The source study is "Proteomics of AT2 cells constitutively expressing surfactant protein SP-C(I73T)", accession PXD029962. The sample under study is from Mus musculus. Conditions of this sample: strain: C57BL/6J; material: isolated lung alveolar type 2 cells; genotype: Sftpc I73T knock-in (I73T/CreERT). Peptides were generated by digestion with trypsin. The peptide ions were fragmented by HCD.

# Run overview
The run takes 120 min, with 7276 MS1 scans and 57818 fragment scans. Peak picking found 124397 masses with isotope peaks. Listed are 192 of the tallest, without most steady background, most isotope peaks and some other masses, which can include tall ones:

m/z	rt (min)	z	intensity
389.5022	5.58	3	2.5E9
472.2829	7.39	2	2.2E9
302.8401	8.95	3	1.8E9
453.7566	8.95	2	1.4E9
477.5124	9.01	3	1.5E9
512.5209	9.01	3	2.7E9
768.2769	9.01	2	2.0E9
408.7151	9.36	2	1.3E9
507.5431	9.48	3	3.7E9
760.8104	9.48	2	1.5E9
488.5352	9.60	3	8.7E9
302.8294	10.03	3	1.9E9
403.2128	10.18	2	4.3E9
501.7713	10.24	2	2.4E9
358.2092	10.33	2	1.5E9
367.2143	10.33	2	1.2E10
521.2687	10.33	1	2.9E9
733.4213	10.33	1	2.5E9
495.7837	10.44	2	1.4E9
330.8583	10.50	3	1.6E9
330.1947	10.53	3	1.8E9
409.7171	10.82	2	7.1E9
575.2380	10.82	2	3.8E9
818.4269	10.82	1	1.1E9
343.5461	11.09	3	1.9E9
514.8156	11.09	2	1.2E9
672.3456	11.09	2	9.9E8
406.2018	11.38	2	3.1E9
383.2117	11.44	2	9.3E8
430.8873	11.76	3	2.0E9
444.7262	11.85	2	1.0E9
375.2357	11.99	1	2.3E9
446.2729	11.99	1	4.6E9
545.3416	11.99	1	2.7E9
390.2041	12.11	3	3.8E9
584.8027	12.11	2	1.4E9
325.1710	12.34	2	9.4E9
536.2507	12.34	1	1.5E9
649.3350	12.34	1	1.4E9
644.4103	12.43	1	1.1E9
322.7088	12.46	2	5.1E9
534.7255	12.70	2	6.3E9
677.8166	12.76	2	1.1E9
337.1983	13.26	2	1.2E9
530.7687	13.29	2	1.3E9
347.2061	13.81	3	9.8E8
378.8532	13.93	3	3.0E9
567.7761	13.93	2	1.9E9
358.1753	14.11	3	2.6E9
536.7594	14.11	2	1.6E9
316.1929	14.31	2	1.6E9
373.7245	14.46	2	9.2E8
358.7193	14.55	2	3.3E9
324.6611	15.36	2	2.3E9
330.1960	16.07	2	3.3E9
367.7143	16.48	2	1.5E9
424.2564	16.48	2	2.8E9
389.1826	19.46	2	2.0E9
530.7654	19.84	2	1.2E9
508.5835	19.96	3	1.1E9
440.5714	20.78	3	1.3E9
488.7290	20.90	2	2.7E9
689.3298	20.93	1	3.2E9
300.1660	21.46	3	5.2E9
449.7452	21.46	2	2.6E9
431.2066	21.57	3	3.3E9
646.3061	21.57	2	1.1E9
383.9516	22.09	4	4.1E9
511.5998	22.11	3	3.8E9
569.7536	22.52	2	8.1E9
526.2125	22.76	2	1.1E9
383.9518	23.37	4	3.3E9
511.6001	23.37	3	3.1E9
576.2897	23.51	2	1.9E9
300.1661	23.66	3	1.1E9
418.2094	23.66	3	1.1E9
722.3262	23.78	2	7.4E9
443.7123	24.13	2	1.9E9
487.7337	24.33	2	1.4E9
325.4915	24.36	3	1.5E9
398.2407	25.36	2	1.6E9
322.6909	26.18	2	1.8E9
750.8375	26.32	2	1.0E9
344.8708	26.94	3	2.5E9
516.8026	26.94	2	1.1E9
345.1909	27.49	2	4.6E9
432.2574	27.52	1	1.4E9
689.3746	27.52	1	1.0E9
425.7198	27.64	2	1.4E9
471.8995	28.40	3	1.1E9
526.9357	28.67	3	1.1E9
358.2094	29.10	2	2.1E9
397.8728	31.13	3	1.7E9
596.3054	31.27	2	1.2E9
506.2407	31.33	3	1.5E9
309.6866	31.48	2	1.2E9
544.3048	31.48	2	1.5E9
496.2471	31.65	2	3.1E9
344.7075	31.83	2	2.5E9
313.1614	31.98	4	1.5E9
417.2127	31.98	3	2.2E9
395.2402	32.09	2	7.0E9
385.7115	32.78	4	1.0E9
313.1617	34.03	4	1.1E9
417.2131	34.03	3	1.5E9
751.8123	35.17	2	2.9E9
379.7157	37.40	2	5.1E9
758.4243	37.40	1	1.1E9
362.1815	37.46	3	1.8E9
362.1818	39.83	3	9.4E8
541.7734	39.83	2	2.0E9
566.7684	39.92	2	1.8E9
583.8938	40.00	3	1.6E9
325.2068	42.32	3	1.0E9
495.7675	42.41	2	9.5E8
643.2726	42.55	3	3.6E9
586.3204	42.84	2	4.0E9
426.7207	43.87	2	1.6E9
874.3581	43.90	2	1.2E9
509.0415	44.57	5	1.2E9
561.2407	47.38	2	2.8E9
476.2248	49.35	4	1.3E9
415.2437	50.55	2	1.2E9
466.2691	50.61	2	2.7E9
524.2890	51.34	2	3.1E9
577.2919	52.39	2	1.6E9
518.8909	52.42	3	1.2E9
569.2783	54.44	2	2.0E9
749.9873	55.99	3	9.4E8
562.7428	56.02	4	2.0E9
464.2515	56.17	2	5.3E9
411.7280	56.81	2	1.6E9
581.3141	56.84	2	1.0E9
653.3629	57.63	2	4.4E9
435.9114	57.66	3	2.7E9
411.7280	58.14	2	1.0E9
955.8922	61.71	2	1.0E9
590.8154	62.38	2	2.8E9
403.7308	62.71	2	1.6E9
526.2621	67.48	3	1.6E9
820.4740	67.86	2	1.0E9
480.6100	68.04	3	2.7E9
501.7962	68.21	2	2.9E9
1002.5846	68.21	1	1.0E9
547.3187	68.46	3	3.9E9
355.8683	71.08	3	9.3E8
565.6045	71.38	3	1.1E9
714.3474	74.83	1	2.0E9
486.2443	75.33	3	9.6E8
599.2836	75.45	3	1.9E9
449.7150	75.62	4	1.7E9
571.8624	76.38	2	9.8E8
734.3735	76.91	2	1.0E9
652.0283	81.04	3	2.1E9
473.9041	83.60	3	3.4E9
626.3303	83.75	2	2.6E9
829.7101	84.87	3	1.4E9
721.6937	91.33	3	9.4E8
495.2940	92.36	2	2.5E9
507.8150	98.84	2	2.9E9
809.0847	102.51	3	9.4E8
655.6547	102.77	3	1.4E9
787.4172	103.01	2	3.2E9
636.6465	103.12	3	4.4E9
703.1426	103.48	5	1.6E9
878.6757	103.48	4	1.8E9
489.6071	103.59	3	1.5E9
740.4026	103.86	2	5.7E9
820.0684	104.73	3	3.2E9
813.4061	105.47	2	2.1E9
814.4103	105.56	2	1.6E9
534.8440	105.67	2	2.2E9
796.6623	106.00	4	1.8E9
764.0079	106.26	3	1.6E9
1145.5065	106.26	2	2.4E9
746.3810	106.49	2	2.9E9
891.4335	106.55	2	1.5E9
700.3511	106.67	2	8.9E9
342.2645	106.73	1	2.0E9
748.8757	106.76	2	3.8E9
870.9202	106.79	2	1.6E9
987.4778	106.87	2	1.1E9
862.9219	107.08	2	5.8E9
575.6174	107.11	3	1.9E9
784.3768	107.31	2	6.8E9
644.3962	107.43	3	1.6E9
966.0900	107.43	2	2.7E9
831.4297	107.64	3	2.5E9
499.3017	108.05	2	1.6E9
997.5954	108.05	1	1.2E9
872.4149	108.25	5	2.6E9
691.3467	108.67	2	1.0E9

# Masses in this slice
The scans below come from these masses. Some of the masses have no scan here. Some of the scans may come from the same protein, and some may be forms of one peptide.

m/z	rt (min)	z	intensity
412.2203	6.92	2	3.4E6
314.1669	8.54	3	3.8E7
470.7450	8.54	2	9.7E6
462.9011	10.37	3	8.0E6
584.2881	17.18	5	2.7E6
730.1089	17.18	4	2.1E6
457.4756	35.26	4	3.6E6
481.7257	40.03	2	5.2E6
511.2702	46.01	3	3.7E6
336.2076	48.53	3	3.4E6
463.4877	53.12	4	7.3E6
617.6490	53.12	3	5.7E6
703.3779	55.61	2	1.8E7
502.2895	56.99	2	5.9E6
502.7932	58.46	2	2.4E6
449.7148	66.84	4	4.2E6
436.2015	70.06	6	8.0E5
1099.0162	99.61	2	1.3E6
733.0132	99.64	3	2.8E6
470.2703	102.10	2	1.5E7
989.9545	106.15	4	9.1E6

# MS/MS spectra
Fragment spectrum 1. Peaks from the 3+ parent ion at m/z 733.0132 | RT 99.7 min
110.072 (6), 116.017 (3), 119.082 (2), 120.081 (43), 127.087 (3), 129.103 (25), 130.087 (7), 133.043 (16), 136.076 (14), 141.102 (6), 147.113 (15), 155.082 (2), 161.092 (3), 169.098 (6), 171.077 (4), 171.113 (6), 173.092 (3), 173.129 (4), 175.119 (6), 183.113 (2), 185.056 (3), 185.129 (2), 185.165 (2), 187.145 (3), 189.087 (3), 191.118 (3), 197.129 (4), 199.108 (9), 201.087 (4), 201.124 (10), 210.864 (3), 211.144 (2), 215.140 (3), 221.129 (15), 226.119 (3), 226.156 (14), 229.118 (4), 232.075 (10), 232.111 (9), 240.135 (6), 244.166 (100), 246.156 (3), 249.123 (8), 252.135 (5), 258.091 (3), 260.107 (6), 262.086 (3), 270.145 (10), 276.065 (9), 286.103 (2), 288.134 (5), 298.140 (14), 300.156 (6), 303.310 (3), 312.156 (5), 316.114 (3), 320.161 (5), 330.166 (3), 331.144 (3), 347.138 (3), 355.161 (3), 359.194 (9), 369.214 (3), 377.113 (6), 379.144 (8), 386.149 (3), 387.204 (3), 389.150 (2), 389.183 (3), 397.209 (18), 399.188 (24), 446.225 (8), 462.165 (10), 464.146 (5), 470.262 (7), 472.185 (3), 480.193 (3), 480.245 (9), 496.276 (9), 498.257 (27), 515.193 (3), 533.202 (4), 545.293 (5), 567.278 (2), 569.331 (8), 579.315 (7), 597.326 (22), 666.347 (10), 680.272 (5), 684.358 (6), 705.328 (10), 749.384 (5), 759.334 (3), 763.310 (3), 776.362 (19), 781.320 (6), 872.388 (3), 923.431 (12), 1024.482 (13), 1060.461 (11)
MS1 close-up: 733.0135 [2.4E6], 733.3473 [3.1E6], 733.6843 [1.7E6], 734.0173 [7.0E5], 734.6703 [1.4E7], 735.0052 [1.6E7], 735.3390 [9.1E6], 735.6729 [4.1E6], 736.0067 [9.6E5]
Fragment matches: y1 +K at 147.113; y2 +P at 244.166; y3 +D at 359.194; y4 +S at 446.225; y5 +V at 545.293; y6 +C[Carbamidomethyl] at 705.328; y7 +A at 776.362; y8 +F at 923.431; y9 +T at 1024.482; b2 +TP at 199.108; b3 +A at 270.145; b4 +E at 399.188; b5 +V at 498.257; b6 +V at 597.326; b7 +S at 684.358; b10 +TC[Carbamidomethyl]D at 1060.461; y1-H2O at 129.103; y1-NH3 at 130.087; y2-H2O at 226.156; y7-NH3 at 759.334; b3-H2O at 252.135; b5-H2O at 480.245; b6-H2O at 579.315; b7-H2O at 666.347; a2 at 171.113; a5 at 470.262; a6 at 569.331; int(PA-CO) at 141.102; int(ST-CO) at 161.092; int(PA) at 169.098; int(ST-H2O) at 171.077; int(AE-CO) at 173.092; int(IT-CO) at 187.145; int(ST) at 189.087; int(IT-H2O) at 197.129; int(AE) at 201.087; int(EV-CO) at 201.124; int(IT) at 215.140; int(TF-CO) at 221.129; int(EV) at 229.118; int(AC[Carbamidomethyl]) at 232.075; int(C[Carbamidomethyl]V-CO) at 232.111; int(TF) at 249.123; int(C[Carbamidomethyl]V) at 260.107; int(TC[Carbamidomethyl]) at 262.086; int(C[Carbamidomethyl]D) at 276.065; int(PAE) at 298.140; int(AEV) at 300.156; int(DIT-H2O) at 312.156; int(TFA) at 320.161; int(DIT) at 330.166; int(AC[Carbamidomethyl]V) at 331.144; int(C[Carbamidomethyl]VS) at 347.138; int(TC[Carbamidomethyl]D) at 377.113; int(FAC[Carbamidomethyl]) at 379.144; int(C[Carbamidomethyl]DI) at 389.150; int(PAEV) at 397.209; int(C[Carbamidomethyl]VSD) at 462.165; int(STC[Carbamidomethyl]D) at 464.146; int(TFAC[Carbamidomethyl]) at 480.193; int(PAEVV) at 496.276; Imm-F at 120.081; Imm-C(cam) at 133.043
Proposed peptides: {"TPAEVVSTC[Carbamidomethyl]DITFAC[Carbamidomethyl]VSDPK": "very high, 99%"}
Protein: Cytokine-like nuclear factor N-PAC (Glyr1, Q922P9)

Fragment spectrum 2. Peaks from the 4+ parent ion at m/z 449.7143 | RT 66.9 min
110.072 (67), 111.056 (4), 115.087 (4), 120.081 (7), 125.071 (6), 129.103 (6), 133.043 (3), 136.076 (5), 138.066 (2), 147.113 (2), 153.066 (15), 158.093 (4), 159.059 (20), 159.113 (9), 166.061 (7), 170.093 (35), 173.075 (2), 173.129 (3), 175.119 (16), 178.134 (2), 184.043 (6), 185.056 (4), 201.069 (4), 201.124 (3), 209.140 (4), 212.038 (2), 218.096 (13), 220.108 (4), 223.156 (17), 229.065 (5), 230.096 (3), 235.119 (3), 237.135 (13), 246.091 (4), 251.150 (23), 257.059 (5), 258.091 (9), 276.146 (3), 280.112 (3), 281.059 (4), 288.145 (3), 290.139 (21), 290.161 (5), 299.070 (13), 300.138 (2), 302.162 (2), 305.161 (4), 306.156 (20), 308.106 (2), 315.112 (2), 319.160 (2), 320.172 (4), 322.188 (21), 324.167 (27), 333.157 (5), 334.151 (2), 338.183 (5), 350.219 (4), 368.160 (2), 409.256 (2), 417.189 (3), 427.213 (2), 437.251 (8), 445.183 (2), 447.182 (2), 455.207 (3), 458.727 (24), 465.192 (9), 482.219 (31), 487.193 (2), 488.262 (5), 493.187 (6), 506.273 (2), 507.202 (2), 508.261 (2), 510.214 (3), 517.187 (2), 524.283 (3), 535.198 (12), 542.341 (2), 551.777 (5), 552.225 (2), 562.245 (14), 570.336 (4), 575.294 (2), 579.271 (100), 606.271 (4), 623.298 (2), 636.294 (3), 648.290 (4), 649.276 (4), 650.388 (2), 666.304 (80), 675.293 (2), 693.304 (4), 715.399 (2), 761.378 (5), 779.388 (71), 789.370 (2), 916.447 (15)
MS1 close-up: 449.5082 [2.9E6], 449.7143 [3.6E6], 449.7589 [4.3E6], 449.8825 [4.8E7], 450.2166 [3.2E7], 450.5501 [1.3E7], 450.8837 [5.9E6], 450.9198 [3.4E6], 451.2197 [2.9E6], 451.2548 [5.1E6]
Fragment matches: no assignments
Proposed peptides: unknown
Seems to contain ions of: NMSVHLSPC[Carbamidomethyl]FR (3+, m/z 449.88): y1 at 175.119; b2 at 246.091; y2 at 322.188; y3 at 482.219; y4 at 579.271; y5 at 666.304; y6 at 779.388; y7 at 916.447

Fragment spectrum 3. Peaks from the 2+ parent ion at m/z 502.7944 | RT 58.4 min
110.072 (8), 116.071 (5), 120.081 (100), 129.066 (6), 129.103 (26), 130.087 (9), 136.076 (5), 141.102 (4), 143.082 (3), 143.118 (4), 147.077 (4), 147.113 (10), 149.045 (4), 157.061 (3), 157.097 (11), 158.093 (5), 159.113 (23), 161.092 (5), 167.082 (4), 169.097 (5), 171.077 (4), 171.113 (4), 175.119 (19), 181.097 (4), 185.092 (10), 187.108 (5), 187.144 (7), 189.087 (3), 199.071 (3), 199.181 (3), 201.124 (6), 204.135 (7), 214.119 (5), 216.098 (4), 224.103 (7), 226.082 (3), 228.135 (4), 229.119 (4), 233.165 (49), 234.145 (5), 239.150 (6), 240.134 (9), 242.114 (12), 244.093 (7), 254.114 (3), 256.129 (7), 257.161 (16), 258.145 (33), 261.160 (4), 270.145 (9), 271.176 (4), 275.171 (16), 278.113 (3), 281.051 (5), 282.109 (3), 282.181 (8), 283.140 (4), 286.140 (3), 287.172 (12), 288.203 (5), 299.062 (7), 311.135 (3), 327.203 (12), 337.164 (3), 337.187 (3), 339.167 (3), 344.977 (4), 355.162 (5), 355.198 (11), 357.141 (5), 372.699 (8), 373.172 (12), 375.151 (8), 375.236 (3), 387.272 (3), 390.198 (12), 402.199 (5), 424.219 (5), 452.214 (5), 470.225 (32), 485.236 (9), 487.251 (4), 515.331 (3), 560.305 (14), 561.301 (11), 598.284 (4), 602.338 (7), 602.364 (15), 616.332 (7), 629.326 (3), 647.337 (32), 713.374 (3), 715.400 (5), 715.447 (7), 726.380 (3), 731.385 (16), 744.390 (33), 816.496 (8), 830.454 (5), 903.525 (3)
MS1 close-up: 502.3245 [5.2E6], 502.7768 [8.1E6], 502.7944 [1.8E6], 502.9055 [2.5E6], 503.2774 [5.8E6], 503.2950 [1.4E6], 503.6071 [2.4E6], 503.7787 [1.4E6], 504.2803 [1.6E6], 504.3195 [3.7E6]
Fragment matches: y1 +R at 175.119; y2 +L at 288.203; y3 +V at 387.272; y4 +Q at 515.331; y5 +S at 602.364; y6 +L at 715.447; y7 +T at 816.496; y8 +S at 903.525; b2 +TS at 189.087; y1-NH3 at 158.093; y2-NH3 at 271.176; b2-H2O at 171.077; a2 at 161.092
Proposed peptides: {"TSTLSQVLR": "high, 90%"}
Protein: Protein FAM114A2 (Fam114a2, Q8VE88)

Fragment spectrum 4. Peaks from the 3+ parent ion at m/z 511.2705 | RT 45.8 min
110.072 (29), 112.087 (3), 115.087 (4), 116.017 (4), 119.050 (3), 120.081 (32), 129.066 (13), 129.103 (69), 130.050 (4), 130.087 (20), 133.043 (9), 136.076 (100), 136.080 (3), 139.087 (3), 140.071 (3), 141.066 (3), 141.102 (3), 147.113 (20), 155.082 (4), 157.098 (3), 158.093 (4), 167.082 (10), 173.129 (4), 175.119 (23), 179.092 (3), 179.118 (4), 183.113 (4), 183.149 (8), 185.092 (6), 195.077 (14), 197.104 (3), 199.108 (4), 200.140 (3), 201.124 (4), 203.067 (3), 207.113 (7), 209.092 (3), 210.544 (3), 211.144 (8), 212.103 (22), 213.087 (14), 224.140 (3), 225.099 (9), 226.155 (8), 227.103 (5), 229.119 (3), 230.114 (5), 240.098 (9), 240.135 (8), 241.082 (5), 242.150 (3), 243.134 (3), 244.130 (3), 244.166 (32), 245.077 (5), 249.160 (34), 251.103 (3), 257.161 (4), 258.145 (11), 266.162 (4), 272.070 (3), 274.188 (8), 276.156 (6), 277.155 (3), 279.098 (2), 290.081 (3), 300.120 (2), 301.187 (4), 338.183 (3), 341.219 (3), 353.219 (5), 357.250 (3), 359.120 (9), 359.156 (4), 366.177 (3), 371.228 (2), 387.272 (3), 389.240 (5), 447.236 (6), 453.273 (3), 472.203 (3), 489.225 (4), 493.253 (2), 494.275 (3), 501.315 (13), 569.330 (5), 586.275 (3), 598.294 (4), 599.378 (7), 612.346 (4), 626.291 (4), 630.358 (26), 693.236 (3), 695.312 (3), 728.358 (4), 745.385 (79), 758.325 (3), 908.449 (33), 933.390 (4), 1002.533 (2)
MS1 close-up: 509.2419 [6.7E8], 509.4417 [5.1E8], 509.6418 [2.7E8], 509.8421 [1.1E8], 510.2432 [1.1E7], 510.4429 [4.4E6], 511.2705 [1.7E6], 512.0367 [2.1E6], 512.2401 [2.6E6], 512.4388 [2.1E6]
Fragment matches: no assignments
Proposed peptides: unassigned

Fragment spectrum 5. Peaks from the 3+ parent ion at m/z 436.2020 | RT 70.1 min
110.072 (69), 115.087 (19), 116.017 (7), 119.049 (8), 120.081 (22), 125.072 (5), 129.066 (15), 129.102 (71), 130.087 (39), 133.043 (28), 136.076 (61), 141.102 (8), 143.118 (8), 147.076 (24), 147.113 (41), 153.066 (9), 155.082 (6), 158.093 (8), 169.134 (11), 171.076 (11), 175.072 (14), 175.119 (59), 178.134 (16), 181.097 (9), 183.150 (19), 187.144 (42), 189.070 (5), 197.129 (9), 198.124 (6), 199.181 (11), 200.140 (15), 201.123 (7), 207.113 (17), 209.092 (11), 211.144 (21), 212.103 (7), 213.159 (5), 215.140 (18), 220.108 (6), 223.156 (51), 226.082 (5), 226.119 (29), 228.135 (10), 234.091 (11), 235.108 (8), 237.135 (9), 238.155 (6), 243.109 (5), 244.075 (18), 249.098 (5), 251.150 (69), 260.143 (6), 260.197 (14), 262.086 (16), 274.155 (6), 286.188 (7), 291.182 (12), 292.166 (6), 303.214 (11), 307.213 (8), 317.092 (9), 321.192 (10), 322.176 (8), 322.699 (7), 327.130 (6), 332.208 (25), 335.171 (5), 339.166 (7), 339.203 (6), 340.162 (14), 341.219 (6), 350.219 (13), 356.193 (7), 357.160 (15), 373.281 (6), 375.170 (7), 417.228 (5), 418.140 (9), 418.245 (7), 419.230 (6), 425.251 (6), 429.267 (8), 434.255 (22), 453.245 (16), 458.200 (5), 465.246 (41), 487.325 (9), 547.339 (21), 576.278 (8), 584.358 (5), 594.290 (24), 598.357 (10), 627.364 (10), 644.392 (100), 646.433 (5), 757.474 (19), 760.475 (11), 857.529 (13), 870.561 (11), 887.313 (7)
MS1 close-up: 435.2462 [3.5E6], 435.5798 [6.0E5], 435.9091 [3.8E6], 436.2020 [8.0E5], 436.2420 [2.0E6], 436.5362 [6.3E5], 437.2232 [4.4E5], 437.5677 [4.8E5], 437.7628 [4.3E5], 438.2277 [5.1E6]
Fragment matches: no assignments
Proposed peptides: none found

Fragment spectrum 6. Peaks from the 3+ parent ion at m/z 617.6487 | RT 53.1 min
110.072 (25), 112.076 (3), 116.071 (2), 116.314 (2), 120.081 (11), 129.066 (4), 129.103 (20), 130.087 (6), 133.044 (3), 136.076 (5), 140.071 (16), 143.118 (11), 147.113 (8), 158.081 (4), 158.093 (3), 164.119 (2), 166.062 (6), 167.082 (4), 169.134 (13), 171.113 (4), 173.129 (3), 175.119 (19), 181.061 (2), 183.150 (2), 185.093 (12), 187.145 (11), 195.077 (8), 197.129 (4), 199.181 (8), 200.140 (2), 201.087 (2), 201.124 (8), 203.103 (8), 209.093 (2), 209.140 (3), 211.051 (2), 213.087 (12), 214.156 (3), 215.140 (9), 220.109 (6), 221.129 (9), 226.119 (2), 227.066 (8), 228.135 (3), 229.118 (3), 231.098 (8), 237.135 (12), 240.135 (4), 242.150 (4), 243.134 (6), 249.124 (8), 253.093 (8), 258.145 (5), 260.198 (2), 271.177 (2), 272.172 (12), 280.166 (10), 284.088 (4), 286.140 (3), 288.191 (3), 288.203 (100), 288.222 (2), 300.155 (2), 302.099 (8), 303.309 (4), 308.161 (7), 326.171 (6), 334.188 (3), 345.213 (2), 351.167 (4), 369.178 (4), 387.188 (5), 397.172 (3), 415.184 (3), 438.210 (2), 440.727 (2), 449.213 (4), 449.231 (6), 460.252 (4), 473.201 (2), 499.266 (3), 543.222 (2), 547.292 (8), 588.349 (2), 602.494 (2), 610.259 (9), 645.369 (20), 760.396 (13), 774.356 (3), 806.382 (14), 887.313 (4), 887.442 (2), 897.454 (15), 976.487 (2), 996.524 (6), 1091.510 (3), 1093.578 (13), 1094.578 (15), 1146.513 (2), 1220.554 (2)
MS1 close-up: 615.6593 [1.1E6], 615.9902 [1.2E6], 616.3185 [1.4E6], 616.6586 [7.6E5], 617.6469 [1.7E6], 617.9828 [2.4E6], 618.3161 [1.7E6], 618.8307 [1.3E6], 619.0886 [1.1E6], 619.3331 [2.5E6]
Fragment matches: y1 +R at 175.119; y2 +I at 288.203; y4 +GD at 460.252; y5 +K at 588.349; y6 +G at 645.369; y7 +D at 760.396; y8 +H at 897.454; y8 2+ at 449.231; y9 +V at 996.524; y10 +P at 1093.578; y10 2+ at 547.292; b2 +ET at 231.098; y1-NH3 at 158.093; y2-NH3 at 271.177; b2-H2O at 213.087; b3-H2O at 326.171; a2 at 203.103; int(EDG-H2O) at 284.088; int(DGL) at 286.140; int(EDG) at 302.099; int(PVH) at 334.188; int(LEDG) at 415.184; int(HDGK) at 438.210; int(PVHD) at 449.213; Imm-H at 110.072; y10 iso1 at 1094.578
Proposed peptides: {"ETLEDGLPVHDGKGDIR": "very high, 99%"}
Protein: Heme oxygenase 2 (Hmox2, O70252)

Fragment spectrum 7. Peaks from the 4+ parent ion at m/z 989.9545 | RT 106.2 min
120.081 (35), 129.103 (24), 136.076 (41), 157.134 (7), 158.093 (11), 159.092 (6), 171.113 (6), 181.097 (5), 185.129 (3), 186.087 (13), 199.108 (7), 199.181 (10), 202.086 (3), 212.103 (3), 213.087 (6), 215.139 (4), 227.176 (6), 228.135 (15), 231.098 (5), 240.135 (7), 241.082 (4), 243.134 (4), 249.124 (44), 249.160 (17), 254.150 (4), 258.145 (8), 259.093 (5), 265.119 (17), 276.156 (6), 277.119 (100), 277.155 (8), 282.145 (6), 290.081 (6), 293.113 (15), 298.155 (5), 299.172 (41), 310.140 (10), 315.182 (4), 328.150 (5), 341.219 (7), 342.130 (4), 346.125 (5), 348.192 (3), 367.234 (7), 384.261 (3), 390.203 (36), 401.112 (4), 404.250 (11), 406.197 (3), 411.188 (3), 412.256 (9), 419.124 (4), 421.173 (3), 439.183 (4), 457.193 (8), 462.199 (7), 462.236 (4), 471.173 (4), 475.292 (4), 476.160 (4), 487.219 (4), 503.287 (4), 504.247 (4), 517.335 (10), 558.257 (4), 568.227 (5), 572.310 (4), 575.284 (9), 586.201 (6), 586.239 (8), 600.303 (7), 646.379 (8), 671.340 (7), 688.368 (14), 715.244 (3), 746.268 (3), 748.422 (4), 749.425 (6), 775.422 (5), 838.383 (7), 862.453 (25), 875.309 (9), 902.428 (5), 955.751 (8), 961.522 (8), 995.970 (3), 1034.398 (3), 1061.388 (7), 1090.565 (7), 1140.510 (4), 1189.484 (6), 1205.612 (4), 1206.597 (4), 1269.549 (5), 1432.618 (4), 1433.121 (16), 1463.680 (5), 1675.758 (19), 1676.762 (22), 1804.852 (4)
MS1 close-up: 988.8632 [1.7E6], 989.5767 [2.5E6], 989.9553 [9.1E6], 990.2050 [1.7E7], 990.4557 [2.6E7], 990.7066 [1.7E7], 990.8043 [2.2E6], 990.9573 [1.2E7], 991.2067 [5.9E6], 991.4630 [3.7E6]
Fragment matches: y2 +EK at 276.156; y3 +K at 404.250; y4 +L at 517.335; y5 +E at 646.379; y6 +E at 775.422; y7 +S at 862.453; y8 +V at 961.522; y9 +E at 1090.565; y12 +EED at 1463.680; y14 +PD at 1675.758; y14 2+ at 838.383; y15 2+ +K at 902.428; y23 2+ at 1432.618; b2 +FE at 277.119; b3 +I at 390.203; b4 +I at 503.287; b6 +NA at 688.368; y1-H2O at 129.103; y2-H2O at 258.145; y5-NH3 2+ at 315.182; b5-NH3 at 600.303; b6-NH3 at 671.340; a2 at 249.124; a4 at 475.292; int(AI-CO) at 157.134; int(NA-CO) at 158.093; int(PT-CO) at 171.113; int(PT-H2O) at 181.097; int(AI) at 185.129; int(NA) at 186.087; int(PT) at 199.108; int(II-CO) at 199.181; int(PD) at 213.087; int(EI-CO) at 215.139; int(II) at 227.176; int(IN) at 228.135; int(TE) at 231.098; int(EE-H2O) at 241.082; int(EI) at 243.134; int(IY-CO) at 249.160; int(EE) at 259.093; int(YE-CO) at 265.119; int(IY) at 277.155; int(EC[Carbamidomethyl]) at 290.081; int(YE) at 293.113; int(INA) at 299.172; int(EPT-H2O) at 310.140; int(EPT) at 328.150; int(IIN) at 341.219; int(PDE) at 342.130; int(SEE) at 346.125; int(AIY) at 348.192; int(EEC[Carbamidomethyl]-H2O) at 401.112; int(IYE) at 406.197; int(IINA) at 412.256; int(EEC[Carbamidomethyl]) at 419.124; int(EPTE) at 457.193; int(NAIY) at 462.236; int(PDEE) at 471.173; int(C[Carbamidomethyl]EW) at 476.160; int(PDEED) at 586.201; int(PTEEE) at 586.239; int(PDEEDE) at 715.244; int(PTEEEC[Carbamidomethyl]) at 746.268; Imm-F at 120.081; Imm-Y at 136.076; Imm-W at 159.092; y14 iso1 at 1676.762
Proposed peptides: {"FEIINAIYEPTEEEC[Carbamidomethyl]EWKPDEEDEVSEELKEK": "very high, 99%"}
Protein: Nucleosome assembly protein 1-like 1 (Nap1l1, P28656)

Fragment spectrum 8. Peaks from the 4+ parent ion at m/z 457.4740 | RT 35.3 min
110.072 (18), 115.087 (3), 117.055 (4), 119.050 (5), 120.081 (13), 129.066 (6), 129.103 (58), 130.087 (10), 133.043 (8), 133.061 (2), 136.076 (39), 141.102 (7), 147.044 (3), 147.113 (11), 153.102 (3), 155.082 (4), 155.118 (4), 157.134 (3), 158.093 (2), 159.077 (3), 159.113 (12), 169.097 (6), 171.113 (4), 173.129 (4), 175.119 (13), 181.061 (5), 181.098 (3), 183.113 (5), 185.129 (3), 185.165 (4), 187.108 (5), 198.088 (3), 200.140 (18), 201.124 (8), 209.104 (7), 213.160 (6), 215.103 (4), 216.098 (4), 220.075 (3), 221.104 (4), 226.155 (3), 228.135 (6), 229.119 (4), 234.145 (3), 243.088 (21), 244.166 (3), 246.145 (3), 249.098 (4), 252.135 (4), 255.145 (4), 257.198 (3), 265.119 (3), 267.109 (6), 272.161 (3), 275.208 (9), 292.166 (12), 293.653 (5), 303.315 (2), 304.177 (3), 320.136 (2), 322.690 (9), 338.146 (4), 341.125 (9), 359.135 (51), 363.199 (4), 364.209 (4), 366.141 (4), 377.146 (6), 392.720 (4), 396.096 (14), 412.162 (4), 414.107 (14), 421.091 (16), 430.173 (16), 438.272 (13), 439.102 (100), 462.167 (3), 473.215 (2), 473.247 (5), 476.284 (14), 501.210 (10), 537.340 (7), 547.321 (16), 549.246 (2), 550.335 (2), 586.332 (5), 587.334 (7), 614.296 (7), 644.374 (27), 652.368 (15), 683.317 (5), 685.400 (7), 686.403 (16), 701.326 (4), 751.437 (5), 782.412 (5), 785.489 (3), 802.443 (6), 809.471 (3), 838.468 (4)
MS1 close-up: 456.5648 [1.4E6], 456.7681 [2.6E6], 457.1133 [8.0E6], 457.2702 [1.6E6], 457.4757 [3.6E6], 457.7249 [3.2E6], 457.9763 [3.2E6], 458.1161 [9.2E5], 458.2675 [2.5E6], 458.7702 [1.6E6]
Fragment matches: y1 +K at 147.113; y2 +K at 275.208; y3 +Y at 438.272; y4 +V at 537.340; y5 +D at 652.368; y6 +V at 751.437; y7 +S at 838.468; b3 +YEH at 430.173; b4 +A at 501.210; b5 +L at 614.296; b6 +S at 701.326; y1-H2O at 129.103; y1-NH3 at 130.087; y2-H2O at 257.198; b3-H2O at 412.162; b6-H2O at 683.317; a2 at 265.119; a4 at 473.215; int(ALS) at 272.161; int(EHA-H2O) at 320.136; int(EHA) at 338.146; int(C[Carbamidomethyl]SVD) at 462.167; Imm-H at 110.072; Imm-C(cam) at 133.043; Imm-Y at 136.076
Proposed peptides: {"YEHALSQC[Carbamidomethyl]SVDVYKK": "very high, 99%"}
Protein: Dynactin subunit 1 (Dctn1, O08788)

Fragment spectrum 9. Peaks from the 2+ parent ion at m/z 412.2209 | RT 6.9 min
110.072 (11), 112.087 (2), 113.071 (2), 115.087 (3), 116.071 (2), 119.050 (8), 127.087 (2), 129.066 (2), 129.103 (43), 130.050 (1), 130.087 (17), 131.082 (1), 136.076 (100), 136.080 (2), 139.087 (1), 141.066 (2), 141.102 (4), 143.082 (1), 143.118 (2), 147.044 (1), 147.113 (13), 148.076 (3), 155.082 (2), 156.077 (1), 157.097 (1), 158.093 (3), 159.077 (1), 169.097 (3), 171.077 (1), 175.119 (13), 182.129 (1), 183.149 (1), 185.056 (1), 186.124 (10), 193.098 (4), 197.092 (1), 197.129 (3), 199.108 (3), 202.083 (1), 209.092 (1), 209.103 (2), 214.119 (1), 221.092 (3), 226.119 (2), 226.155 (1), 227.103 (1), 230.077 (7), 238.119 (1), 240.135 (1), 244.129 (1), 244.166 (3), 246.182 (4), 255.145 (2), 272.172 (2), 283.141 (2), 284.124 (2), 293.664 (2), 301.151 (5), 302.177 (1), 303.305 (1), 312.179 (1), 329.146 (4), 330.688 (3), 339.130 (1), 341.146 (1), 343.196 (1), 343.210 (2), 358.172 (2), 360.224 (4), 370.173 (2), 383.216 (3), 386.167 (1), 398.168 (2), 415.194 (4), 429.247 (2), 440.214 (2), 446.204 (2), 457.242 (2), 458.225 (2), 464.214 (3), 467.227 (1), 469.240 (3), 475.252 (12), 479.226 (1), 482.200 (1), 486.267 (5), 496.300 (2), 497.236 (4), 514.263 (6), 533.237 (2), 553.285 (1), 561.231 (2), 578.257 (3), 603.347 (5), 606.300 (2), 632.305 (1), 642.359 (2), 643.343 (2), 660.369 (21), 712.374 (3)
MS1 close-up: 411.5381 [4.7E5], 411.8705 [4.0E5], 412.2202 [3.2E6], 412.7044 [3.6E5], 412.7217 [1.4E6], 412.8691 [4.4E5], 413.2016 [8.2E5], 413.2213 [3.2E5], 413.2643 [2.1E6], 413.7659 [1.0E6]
Fragment matches: y1 +K at 147.113; y2 +V at 246.182; y3 +N at 360.224; y4 +D at 475.252; y5 +K at 603.347; y5 2+ at 302.177; y6 +G at 660.369; y6 2+ at 330.688; b2 +YG at 221.092; b4 +KD at 464.214; b5 +N at 578.257; y1-H2O at 129.103; y1-NH3 at 130.087; y3-NH3 at 343.196; y4-H2O at 457.242; y4-NH3 at 458.225; y5-NH3 2+ at 293.664; y6-H2O at 642.359; y6-NH3 at 643.343; b4-H2O at 446.204; b5-NH3 at 561.231; a2 at 193.098; int(GK) at 186.124; int(DN-CO) at 202.083; int(NV) at 214.119; int(DN) at 230.077; int(KD) at 244.129; int(GKD) at 301.151; int(DNV) at 329.146; int(KDN) at 358.172; int(GKDN) at 415.194; Imm-Y at 136.076
Proposed peptides: {"YGKDNVK": "very high, 99%"}
Protein: Glutathione reductase, mitochondrial (Gsr, P47791)

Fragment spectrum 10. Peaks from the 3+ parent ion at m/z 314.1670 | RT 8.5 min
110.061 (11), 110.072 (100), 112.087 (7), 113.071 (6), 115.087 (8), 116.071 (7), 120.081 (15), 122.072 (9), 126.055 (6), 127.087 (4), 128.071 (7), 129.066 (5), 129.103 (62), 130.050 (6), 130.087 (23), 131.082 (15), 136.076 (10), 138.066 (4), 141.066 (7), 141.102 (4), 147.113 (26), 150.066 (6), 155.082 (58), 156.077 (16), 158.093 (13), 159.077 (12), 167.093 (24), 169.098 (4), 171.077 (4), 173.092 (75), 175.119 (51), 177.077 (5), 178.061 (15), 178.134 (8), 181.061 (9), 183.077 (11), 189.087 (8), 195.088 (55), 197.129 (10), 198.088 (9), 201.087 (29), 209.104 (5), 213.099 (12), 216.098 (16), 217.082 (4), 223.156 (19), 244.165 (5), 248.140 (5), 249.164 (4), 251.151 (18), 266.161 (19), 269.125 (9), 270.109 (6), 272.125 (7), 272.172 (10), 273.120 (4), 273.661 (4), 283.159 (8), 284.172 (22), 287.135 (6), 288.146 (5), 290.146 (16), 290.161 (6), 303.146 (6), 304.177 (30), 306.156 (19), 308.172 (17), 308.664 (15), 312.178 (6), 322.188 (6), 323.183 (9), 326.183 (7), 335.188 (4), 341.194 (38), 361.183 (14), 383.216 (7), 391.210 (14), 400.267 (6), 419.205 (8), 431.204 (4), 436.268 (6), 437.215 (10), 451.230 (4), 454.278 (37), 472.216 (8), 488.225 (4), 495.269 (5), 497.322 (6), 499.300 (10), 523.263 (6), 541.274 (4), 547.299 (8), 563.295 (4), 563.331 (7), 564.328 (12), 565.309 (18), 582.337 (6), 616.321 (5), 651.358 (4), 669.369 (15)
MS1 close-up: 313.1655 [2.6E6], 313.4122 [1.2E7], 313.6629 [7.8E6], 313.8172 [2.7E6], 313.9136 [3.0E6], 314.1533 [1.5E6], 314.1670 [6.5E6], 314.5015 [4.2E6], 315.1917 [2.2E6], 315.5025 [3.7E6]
Fragment matches: y1 +K at 147.113; y2 +H at 284.172; y3 +G at 341.194; y4 +L at 454.278; y5 +Q at 582.337; y6 +S at 669.369; y6 2+ at 335.188; b2 +AE at 201.087; b3 +A at 272.125; y1-H2O at 129.103; y1-NH3 at 130.087; y2-H2O at 266.161; y3-H2O at 323.183; y4-H2O at 436.268; y5-NH3 at 565.309; y5-NH3 2+ at 283.159; y6-H2O at 651.358; y6-H2O 2+ at 326.183; b2-H2O at 183.077; a2 at 173.092; int(ASQ-H2O) at 269.125; int(ASQ) at 287.135; int(LGH) at 308.172; Imm-H at 110.072
Proposed peptides: {"AEASQLGHK": "very high, 99%"}
Protein: Talin-1 (Tln1, P26039)

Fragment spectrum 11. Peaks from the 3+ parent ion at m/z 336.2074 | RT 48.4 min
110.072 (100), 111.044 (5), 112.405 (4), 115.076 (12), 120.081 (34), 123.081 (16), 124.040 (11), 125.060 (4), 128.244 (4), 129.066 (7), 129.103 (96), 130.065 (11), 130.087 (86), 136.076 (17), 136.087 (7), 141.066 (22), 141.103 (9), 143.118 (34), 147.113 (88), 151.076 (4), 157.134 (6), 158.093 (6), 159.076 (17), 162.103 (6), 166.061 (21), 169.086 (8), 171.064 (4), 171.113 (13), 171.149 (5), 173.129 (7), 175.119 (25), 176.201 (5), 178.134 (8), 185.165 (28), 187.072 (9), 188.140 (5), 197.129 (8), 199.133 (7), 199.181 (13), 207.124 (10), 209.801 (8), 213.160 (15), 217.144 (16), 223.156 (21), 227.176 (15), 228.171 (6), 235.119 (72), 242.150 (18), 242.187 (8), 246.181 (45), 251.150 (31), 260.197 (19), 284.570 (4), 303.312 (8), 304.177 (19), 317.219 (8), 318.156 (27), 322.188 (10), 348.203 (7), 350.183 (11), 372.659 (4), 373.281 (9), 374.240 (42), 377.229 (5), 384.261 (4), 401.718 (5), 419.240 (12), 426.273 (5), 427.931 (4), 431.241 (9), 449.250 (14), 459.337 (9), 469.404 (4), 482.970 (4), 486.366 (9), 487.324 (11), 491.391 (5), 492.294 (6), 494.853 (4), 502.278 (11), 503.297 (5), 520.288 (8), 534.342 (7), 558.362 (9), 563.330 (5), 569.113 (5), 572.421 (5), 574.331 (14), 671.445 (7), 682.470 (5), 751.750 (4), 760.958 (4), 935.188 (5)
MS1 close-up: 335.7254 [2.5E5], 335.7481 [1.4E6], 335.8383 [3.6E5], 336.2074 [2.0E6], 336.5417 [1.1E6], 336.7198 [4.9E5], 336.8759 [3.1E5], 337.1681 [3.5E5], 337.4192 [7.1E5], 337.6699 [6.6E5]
Fragment matches: y1 +K at 147.113; y2 +V at 246.181; y3 +A at 317.219; y4 +G at 374.240; y5 +L at 487.324; y6 +A at 558.362; y7 +L at 671.445; b4 at 449.250; b5 +A at 520.288; y1-H2O at 129.103; y1-NH3 at 130.087; y2-H2O at 228.171; b3-H2O at 318.156; b4-H2O at 431.241; b5-H2O at 502.278; a2 at 171.113; a5 at 492.294; int(ALG) at 242.150; int(HLA) at 322.188; int(PHL) at 348.203; int(PHLA) at 419.240; Imm-H at 110.072
Proposed peptides: {"TPHLALGAVK": "very high, 99%"}
Protein: Integrin alpha-9 (Itga9, B8JK39)

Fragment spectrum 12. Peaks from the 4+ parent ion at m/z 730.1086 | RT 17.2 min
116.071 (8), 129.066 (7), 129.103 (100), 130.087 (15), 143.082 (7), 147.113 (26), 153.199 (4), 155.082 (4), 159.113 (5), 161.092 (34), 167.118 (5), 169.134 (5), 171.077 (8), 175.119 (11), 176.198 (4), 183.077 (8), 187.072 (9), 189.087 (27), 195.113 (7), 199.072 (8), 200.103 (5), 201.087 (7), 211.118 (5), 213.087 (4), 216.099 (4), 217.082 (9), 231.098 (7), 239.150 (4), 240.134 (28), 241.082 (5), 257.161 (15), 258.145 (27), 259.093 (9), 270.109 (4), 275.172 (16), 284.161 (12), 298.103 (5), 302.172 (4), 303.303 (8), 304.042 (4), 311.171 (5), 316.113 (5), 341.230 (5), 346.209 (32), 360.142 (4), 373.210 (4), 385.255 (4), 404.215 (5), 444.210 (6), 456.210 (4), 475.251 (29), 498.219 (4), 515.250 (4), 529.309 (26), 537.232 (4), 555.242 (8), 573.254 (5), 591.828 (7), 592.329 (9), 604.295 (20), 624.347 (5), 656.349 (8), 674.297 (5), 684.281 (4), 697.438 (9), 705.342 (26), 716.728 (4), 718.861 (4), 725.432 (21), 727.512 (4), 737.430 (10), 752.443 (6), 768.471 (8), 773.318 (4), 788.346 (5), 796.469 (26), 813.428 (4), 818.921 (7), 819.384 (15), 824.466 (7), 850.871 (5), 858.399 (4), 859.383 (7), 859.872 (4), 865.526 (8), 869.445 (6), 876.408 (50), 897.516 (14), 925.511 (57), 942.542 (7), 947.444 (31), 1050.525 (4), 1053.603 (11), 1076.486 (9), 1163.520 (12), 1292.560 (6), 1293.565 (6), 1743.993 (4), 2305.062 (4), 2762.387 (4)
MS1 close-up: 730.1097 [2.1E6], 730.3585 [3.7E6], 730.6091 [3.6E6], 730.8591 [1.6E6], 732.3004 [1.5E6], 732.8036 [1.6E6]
Fragment matches: y1 +K at 147.113; y2 +Q at 275.172; y3 +A at 346.209; y4 +E at 475.251; y5 +E at 604.295; y6 +T at 705.342; y7 +N at 819.384; y8 +G at 876.408; y9 +A at 947.444; y10 +E at 1076.486; y11 +S at 1163.520; y12 +E at 1292.560; b2 +TS at 189.087; b3 +L at 302.172; b4 +A at 373.210; b5 +R at 529.309; b7 +PV at 725.432; b8 +A at 796.469; b9 +E at 925.511; b10 +K at 1053.603; b11 2+ +E at 591.828; b12 2+ +E at 656.349; b15 2+ +GEK at 813.428; y1-H2O at 129.103; y1-NH3 at 130.087; y2-H2O at 257.161; y2-NH3 at 258.145; y8-H2O at 858.399; y8-NH3 at 859.383; y11-H2O 2+ at 573.254; y16-NH3 2+ at 859.872; b2-H2O at 171.077; b3-H2O at 284.161; b16-NH3 2+ at 869.445; a2 at 161.092; a7 at 697.438; a8 at 768.471; a9 at 897.516; int(AG) at 129.066; int(AE-H2O) at 183.077; int(EG) at 187.072; int(ES-H2O) at 199.072; int(AQ) at 200.103; int(AE) at 201.087; int(TE-H2O) at 213.087; int(NT) at 216.099; int(ES) at 217.082; int(TE) at 231.098; int(EE-H2O) at 241.082; int(EE) at 259.093; int(EEG-H2O) at 298.103; int(EEG) at 316.113; int(LAR) at 341.230; int(TEE) at 360.142; int(KEEG) at 444.210; b11 2+ iso1 at 592.329; y12 iso1 at 1293.565
Proposed peptides: {"TSLARPVAEKEEGEKESEAGNTEEAQK": "very high, 99%"}
Protein: Protein FAM114A2 (Fam114a2, Q8VE88)

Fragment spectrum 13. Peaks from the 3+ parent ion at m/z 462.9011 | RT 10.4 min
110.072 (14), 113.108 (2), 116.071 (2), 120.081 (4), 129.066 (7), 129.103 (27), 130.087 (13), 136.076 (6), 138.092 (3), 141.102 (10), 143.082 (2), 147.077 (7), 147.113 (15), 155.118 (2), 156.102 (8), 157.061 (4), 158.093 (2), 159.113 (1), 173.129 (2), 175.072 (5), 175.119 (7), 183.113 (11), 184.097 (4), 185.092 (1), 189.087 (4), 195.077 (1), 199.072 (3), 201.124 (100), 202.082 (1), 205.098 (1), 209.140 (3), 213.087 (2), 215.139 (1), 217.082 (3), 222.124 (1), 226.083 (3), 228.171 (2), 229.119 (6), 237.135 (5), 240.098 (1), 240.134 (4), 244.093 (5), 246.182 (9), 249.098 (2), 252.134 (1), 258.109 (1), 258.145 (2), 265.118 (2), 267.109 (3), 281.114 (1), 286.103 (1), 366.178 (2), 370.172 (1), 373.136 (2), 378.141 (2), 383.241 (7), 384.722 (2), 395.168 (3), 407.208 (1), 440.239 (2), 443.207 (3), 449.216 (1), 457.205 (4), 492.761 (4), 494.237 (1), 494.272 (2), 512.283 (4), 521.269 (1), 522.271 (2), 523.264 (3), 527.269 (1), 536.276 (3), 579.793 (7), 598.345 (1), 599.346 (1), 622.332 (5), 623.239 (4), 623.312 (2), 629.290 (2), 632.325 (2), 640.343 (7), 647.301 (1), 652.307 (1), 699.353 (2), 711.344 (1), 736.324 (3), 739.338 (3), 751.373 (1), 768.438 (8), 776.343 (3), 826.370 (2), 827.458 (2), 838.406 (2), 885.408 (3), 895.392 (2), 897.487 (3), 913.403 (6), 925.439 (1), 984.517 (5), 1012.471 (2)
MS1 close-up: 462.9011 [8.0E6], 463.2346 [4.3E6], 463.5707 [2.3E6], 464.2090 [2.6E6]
Fragment matches: y1 +K at 147.113; y2 +V at 246.182; y3 +H at 383.241; y4 +E at 512.283; y5 +Q at 640.343; y6 +K at 768.438; y6 2+ at 384.722; y7 +E at 897.487; y8 +S at 984.517; y8 2+ at 492.761; y9 2+ +S at 536.276; y10 2+ +S at 579.793; b2 +DL at 229.119; y1-H2O at 129.103; y1-NH3 at 130.087; y2-H2O at 228.171; y4-H2O at 494.272; y5-H2O at 622.332; y5-NH3 at 623.312; y7-H2O 2+ at 440.239; y9-H2O 2+ at 527.269; a2 at 201.124; int(SS-CO) at 147.077; int(SS-H2O) at 157.061; int(SS) at 175.072; int(SE-CO) at 189.087; int(SE-H2O) at 199.072; int(HV-CO) at 209.140; int(SE) at 217.082; int(HV) at 237.135; int(QE-H2O) at 240.098; int(EK-H2O) at 240.134; int(EH-H2O) at 249.098; int(QE) at 258.109; int(EK) at 258.145; int(EH) at 267.109; int(EHV) at 366.178; int(QEH) at 395.168; int(QEHV) at 494.237; int(KQEH) at 523.264; Imm-H at 110.072
Proposed peptides: {"DLSSSEKQEHVK": "very high, 99%"}
Protein: Dynactin subunit 1 (Dctn1, O08788)

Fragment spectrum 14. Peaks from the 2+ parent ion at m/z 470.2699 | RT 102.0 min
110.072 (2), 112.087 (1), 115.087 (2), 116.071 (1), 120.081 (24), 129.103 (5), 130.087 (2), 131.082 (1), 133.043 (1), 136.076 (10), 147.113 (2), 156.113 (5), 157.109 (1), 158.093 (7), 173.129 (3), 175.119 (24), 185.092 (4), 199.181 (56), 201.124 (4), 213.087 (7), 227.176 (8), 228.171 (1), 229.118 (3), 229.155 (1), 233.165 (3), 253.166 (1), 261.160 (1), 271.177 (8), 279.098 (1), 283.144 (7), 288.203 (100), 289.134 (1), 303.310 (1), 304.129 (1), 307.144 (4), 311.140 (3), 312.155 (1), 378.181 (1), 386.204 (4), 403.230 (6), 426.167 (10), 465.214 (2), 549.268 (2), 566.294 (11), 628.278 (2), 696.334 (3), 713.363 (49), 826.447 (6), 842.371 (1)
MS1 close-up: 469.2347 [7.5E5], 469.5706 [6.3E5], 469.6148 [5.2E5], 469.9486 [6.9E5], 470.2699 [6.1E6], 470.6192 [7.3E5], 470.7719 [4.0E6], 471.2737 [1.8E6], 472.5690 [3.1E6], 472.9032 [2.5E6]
Fragment matches: y1 +R at 175.119; y2 +L at 288.203; y3 +D at 403.230; y4 +Y at 566.294; y5 +F at 713.363; y6 +I at 826.447; b2 +LI at 227.176; y1-H2O at 157.109; y1-NH3 at 158.093; y2-NH3 at 271.177; y3-NH3 at 386.204; y4-NH3 at 549.268; y5-NH3 at 696.334; a2 at 199.181; int(DL-CO) at 201.124; int(DL) at 229.118; int(IF-CO) at 233.165; int(IF) at 261.160; int(YD) at 279.098; int(FY-CO) at 283.144; int(FY) at 311.140; int(FYD) at 426.167; Imm-R-NH3 at 112.087; Imm-F at 120.081; Imm-Y at 136.076
Proposed peptides: {"LIFYDLR": "high, 95%"}
Protein: Lysine--tRNA ligase (Kars1, Q99MN1) (or a close relative)

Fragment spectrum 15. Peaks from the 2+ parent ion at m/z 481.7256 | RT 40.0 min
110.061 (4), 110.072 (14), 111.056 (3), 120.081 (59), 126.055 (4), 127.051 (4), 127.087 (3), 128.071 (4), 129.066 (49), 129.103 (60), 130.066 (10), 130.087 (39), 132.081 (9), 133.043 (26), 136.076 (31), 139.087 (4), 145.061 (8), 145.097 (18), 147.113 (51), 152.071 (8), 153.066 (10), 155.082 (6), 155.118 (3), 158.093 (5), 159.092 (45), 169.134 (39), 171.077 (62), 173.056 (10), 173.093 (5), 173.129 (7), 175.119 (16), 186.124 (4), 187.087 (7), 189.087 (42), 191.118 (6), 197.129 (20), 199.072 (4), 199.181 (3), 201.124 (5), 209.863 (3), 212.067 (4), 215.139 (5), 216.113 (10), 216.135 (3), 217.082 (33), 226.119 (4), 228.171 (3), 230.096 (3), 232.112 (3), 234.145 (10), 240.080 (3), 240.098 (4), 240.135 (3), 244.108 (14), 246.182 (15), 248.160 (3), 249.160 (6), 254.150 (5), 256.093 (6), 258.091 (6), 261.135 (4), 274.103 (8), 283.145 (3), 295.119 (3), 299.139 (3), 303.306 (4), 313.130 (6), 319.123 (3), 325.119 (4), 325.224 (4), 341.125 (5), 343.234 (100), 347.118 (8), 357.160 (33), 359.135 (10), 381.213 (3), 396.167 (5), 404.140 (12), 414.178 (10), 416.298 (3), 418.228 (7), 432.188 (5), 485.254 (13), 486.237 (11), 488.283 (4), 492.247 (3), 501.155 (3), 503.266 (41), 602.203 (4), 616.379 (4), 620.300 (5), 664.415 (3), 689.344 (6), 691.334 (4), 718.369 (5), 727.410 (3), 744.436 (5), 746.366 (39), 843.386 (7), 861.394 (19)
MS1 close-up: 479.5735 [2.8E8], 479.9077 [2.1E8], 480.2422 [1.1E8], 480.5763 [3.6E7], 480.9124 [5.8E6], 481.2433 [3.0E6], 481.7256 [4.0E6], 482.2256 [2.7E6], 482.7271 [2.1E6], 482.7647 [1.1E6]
Fragment matches: y1 +K at 147.113; y2 +V at 246.182; y3 +P at 343.234; y4 +C[Carbamidomethyl] at 503.266; y5 +W at 689.344; y6 +G at 746.366; y7 +D at 861.394; b2 +TD at 217.082; b3 +G at 274.103; y1-H2O at 129.103; y1-NH3 at 130.087; y2-H2O at 228.171; y3-H2O at 325.224; y4-H2O at 485.254; y4-NH3 at 486.237; y7-H2O at 843.386; b2-H2O at 199.072; b3-H2O at 256.093; b5-H2O at 602.203; a2 at 189.087; int(C[Carbamidomethyl]PV) at 357.160; int(DGW) at 359.135; int(GWC[Carbamidomethyl]) at 404.140; Imm-C(cam) at 133.043; Imm-W at 159.092
Proposed peptides: {"TDGWC[Carbamidomethyl]PVK": "very high, 99%"}
Protein: Lipid droplet-associated hydrolase (Ldah, Q8BVA5)

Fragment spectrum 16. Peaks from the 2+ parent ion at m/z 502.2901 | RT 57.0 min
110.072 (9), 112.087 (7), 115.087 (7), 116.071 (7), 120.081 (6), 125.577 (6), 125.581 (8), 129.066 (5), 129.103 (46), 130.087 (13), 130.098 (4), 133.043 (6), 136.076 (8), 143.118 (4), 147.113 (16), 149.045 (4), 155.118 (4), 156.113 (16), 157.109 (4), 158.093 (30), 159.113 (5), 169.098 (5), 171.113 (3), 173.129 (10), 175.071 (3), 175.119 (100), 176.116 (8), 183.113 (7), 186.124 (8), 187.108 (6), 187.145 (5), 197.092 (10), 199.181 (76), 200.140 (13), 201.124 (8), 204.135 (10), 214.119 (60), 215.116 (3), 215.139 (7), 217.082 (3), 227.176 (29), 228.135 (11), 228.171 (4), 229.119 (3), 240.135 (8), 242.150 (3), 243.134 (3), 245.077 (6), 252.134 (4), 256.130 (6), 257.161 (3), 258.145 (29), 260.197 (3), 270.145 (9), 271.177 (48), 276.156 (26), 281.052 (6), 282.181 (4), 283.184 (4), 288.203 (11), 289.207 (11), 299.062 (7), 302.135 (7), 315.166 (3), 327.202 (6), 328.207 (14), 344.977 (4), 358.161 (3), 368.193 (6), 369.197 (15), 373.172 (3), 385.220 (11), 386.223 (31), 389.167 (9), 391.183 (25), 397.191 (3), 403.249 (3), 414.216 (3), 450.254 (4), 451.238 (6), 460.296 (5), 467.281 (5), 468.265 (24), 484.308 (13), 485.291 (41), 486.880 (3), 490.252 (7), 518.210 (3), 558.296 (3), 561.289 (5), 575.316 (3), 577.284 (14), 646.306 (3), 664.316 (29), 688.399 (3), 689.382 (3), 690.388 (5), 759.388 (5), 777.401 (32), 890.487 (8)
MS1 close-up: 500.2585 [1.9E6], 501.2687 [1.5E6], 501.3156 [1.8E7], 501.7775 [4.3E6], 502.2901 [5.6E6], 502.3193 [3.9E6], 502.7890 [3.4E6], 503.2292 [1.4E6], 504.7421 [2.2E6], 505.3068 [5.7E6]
Fragment matches: y1 +K at 147.113; y2 +E at 276.156; y3 +D at 391.183; y4 +V at 490.252; y5 +S at 577.284; y6 +S at 664.316; y7 +L at 777.401; y8 +L at 890.487; b2 +LL at 227.176; y1-H2O at 129.103; y1-NH3 at 130.087; y2-H2O at 258.145; y3-H2O at 373.172; y6-H2O at 646.306; y7-H2O at 759.388; a2 at 199.181; int(SVD) at 302.135; int(SSVD) at 389.167
Proposed peptides: {"LLLSSVDEK": "very high, 99%"}
Protein: Integrin alpha-9 (Itga9, B8JK39)

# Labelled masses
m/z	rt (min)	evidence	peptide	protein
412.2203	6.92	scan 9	YGKDNVK	Gsr
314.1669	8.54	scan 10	AEASQLGHK	Tln1
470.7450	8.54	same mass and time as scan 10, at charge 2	AEASQLGHK	Tln1
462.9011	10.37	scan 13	DLSSSEKQEHVK	Dctn1
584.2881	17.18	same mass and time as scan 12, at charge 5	TSLARPVAEKEEGEKESEAGNTEEAQK	Fam114a2
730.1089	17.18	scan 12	TSLARPVAEKEEGEKESEAGNTEEAQK	Fam114a2
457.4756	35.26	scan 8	YEHALSQC[Carbamidomethyl]SVDVYKK	Dctn1
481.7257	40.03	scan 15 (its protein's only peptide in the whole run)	TDGWC[Carbamidomethyl]PVK	Ldah (rests on one peptide)
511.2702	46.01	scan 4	unassigned	-
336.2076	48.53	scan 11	TPHLALGAVK	Itga9
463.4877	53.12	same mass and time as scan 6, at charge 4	ETLEDGLPVHDGKGDIR	Hmox2
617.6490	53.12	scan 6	ETLEDGLPVHDGKGDIR	Hmox2
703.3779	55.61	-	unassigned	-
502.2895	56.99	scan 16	LLLSSVDEK	Itga9
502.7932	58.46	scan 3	TSTLSQVLR	Fam114a2
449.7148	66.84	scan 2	unassigned	-
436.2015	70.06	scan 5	unassigned	-
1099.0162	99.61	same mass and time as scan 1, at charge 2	TPAEVVSTC[Carbamidomethyl]DITFAC[Carbamidomethyl]VSDPK	Glyr1
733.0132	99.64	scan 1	TPAEVVSTC[Carbamidomethyl]DITFAC[Carbamidomethyl]VSDPK	Glyr1
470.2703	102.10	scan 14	LIFYDLR	Kars1 (or a close relative)
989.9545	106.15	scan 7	FEIINAIYEPTEEEC[Carbamidomethyl]EWKPDEEDEVSEELKEK	Nap1l1

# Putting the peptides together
- Scans 3 and 12: 2 peptides of Protein FAM114A2 (Fam114a2, Q8VE88). These scans cover residues 201-209 and 338-364 of its 497 residues.
- Scans 8 and 13: 2 peptides of Dynactin subunit 1 (Dctn1, O08788). These scans cover residues 379-390 and 670-684 of its 1281 residues.
- Scans 11 and 16: 2 peptides of Integrin alpha-9 (Itga9, B8JK39). These scans cover residues 636-654 of its 1036 residues.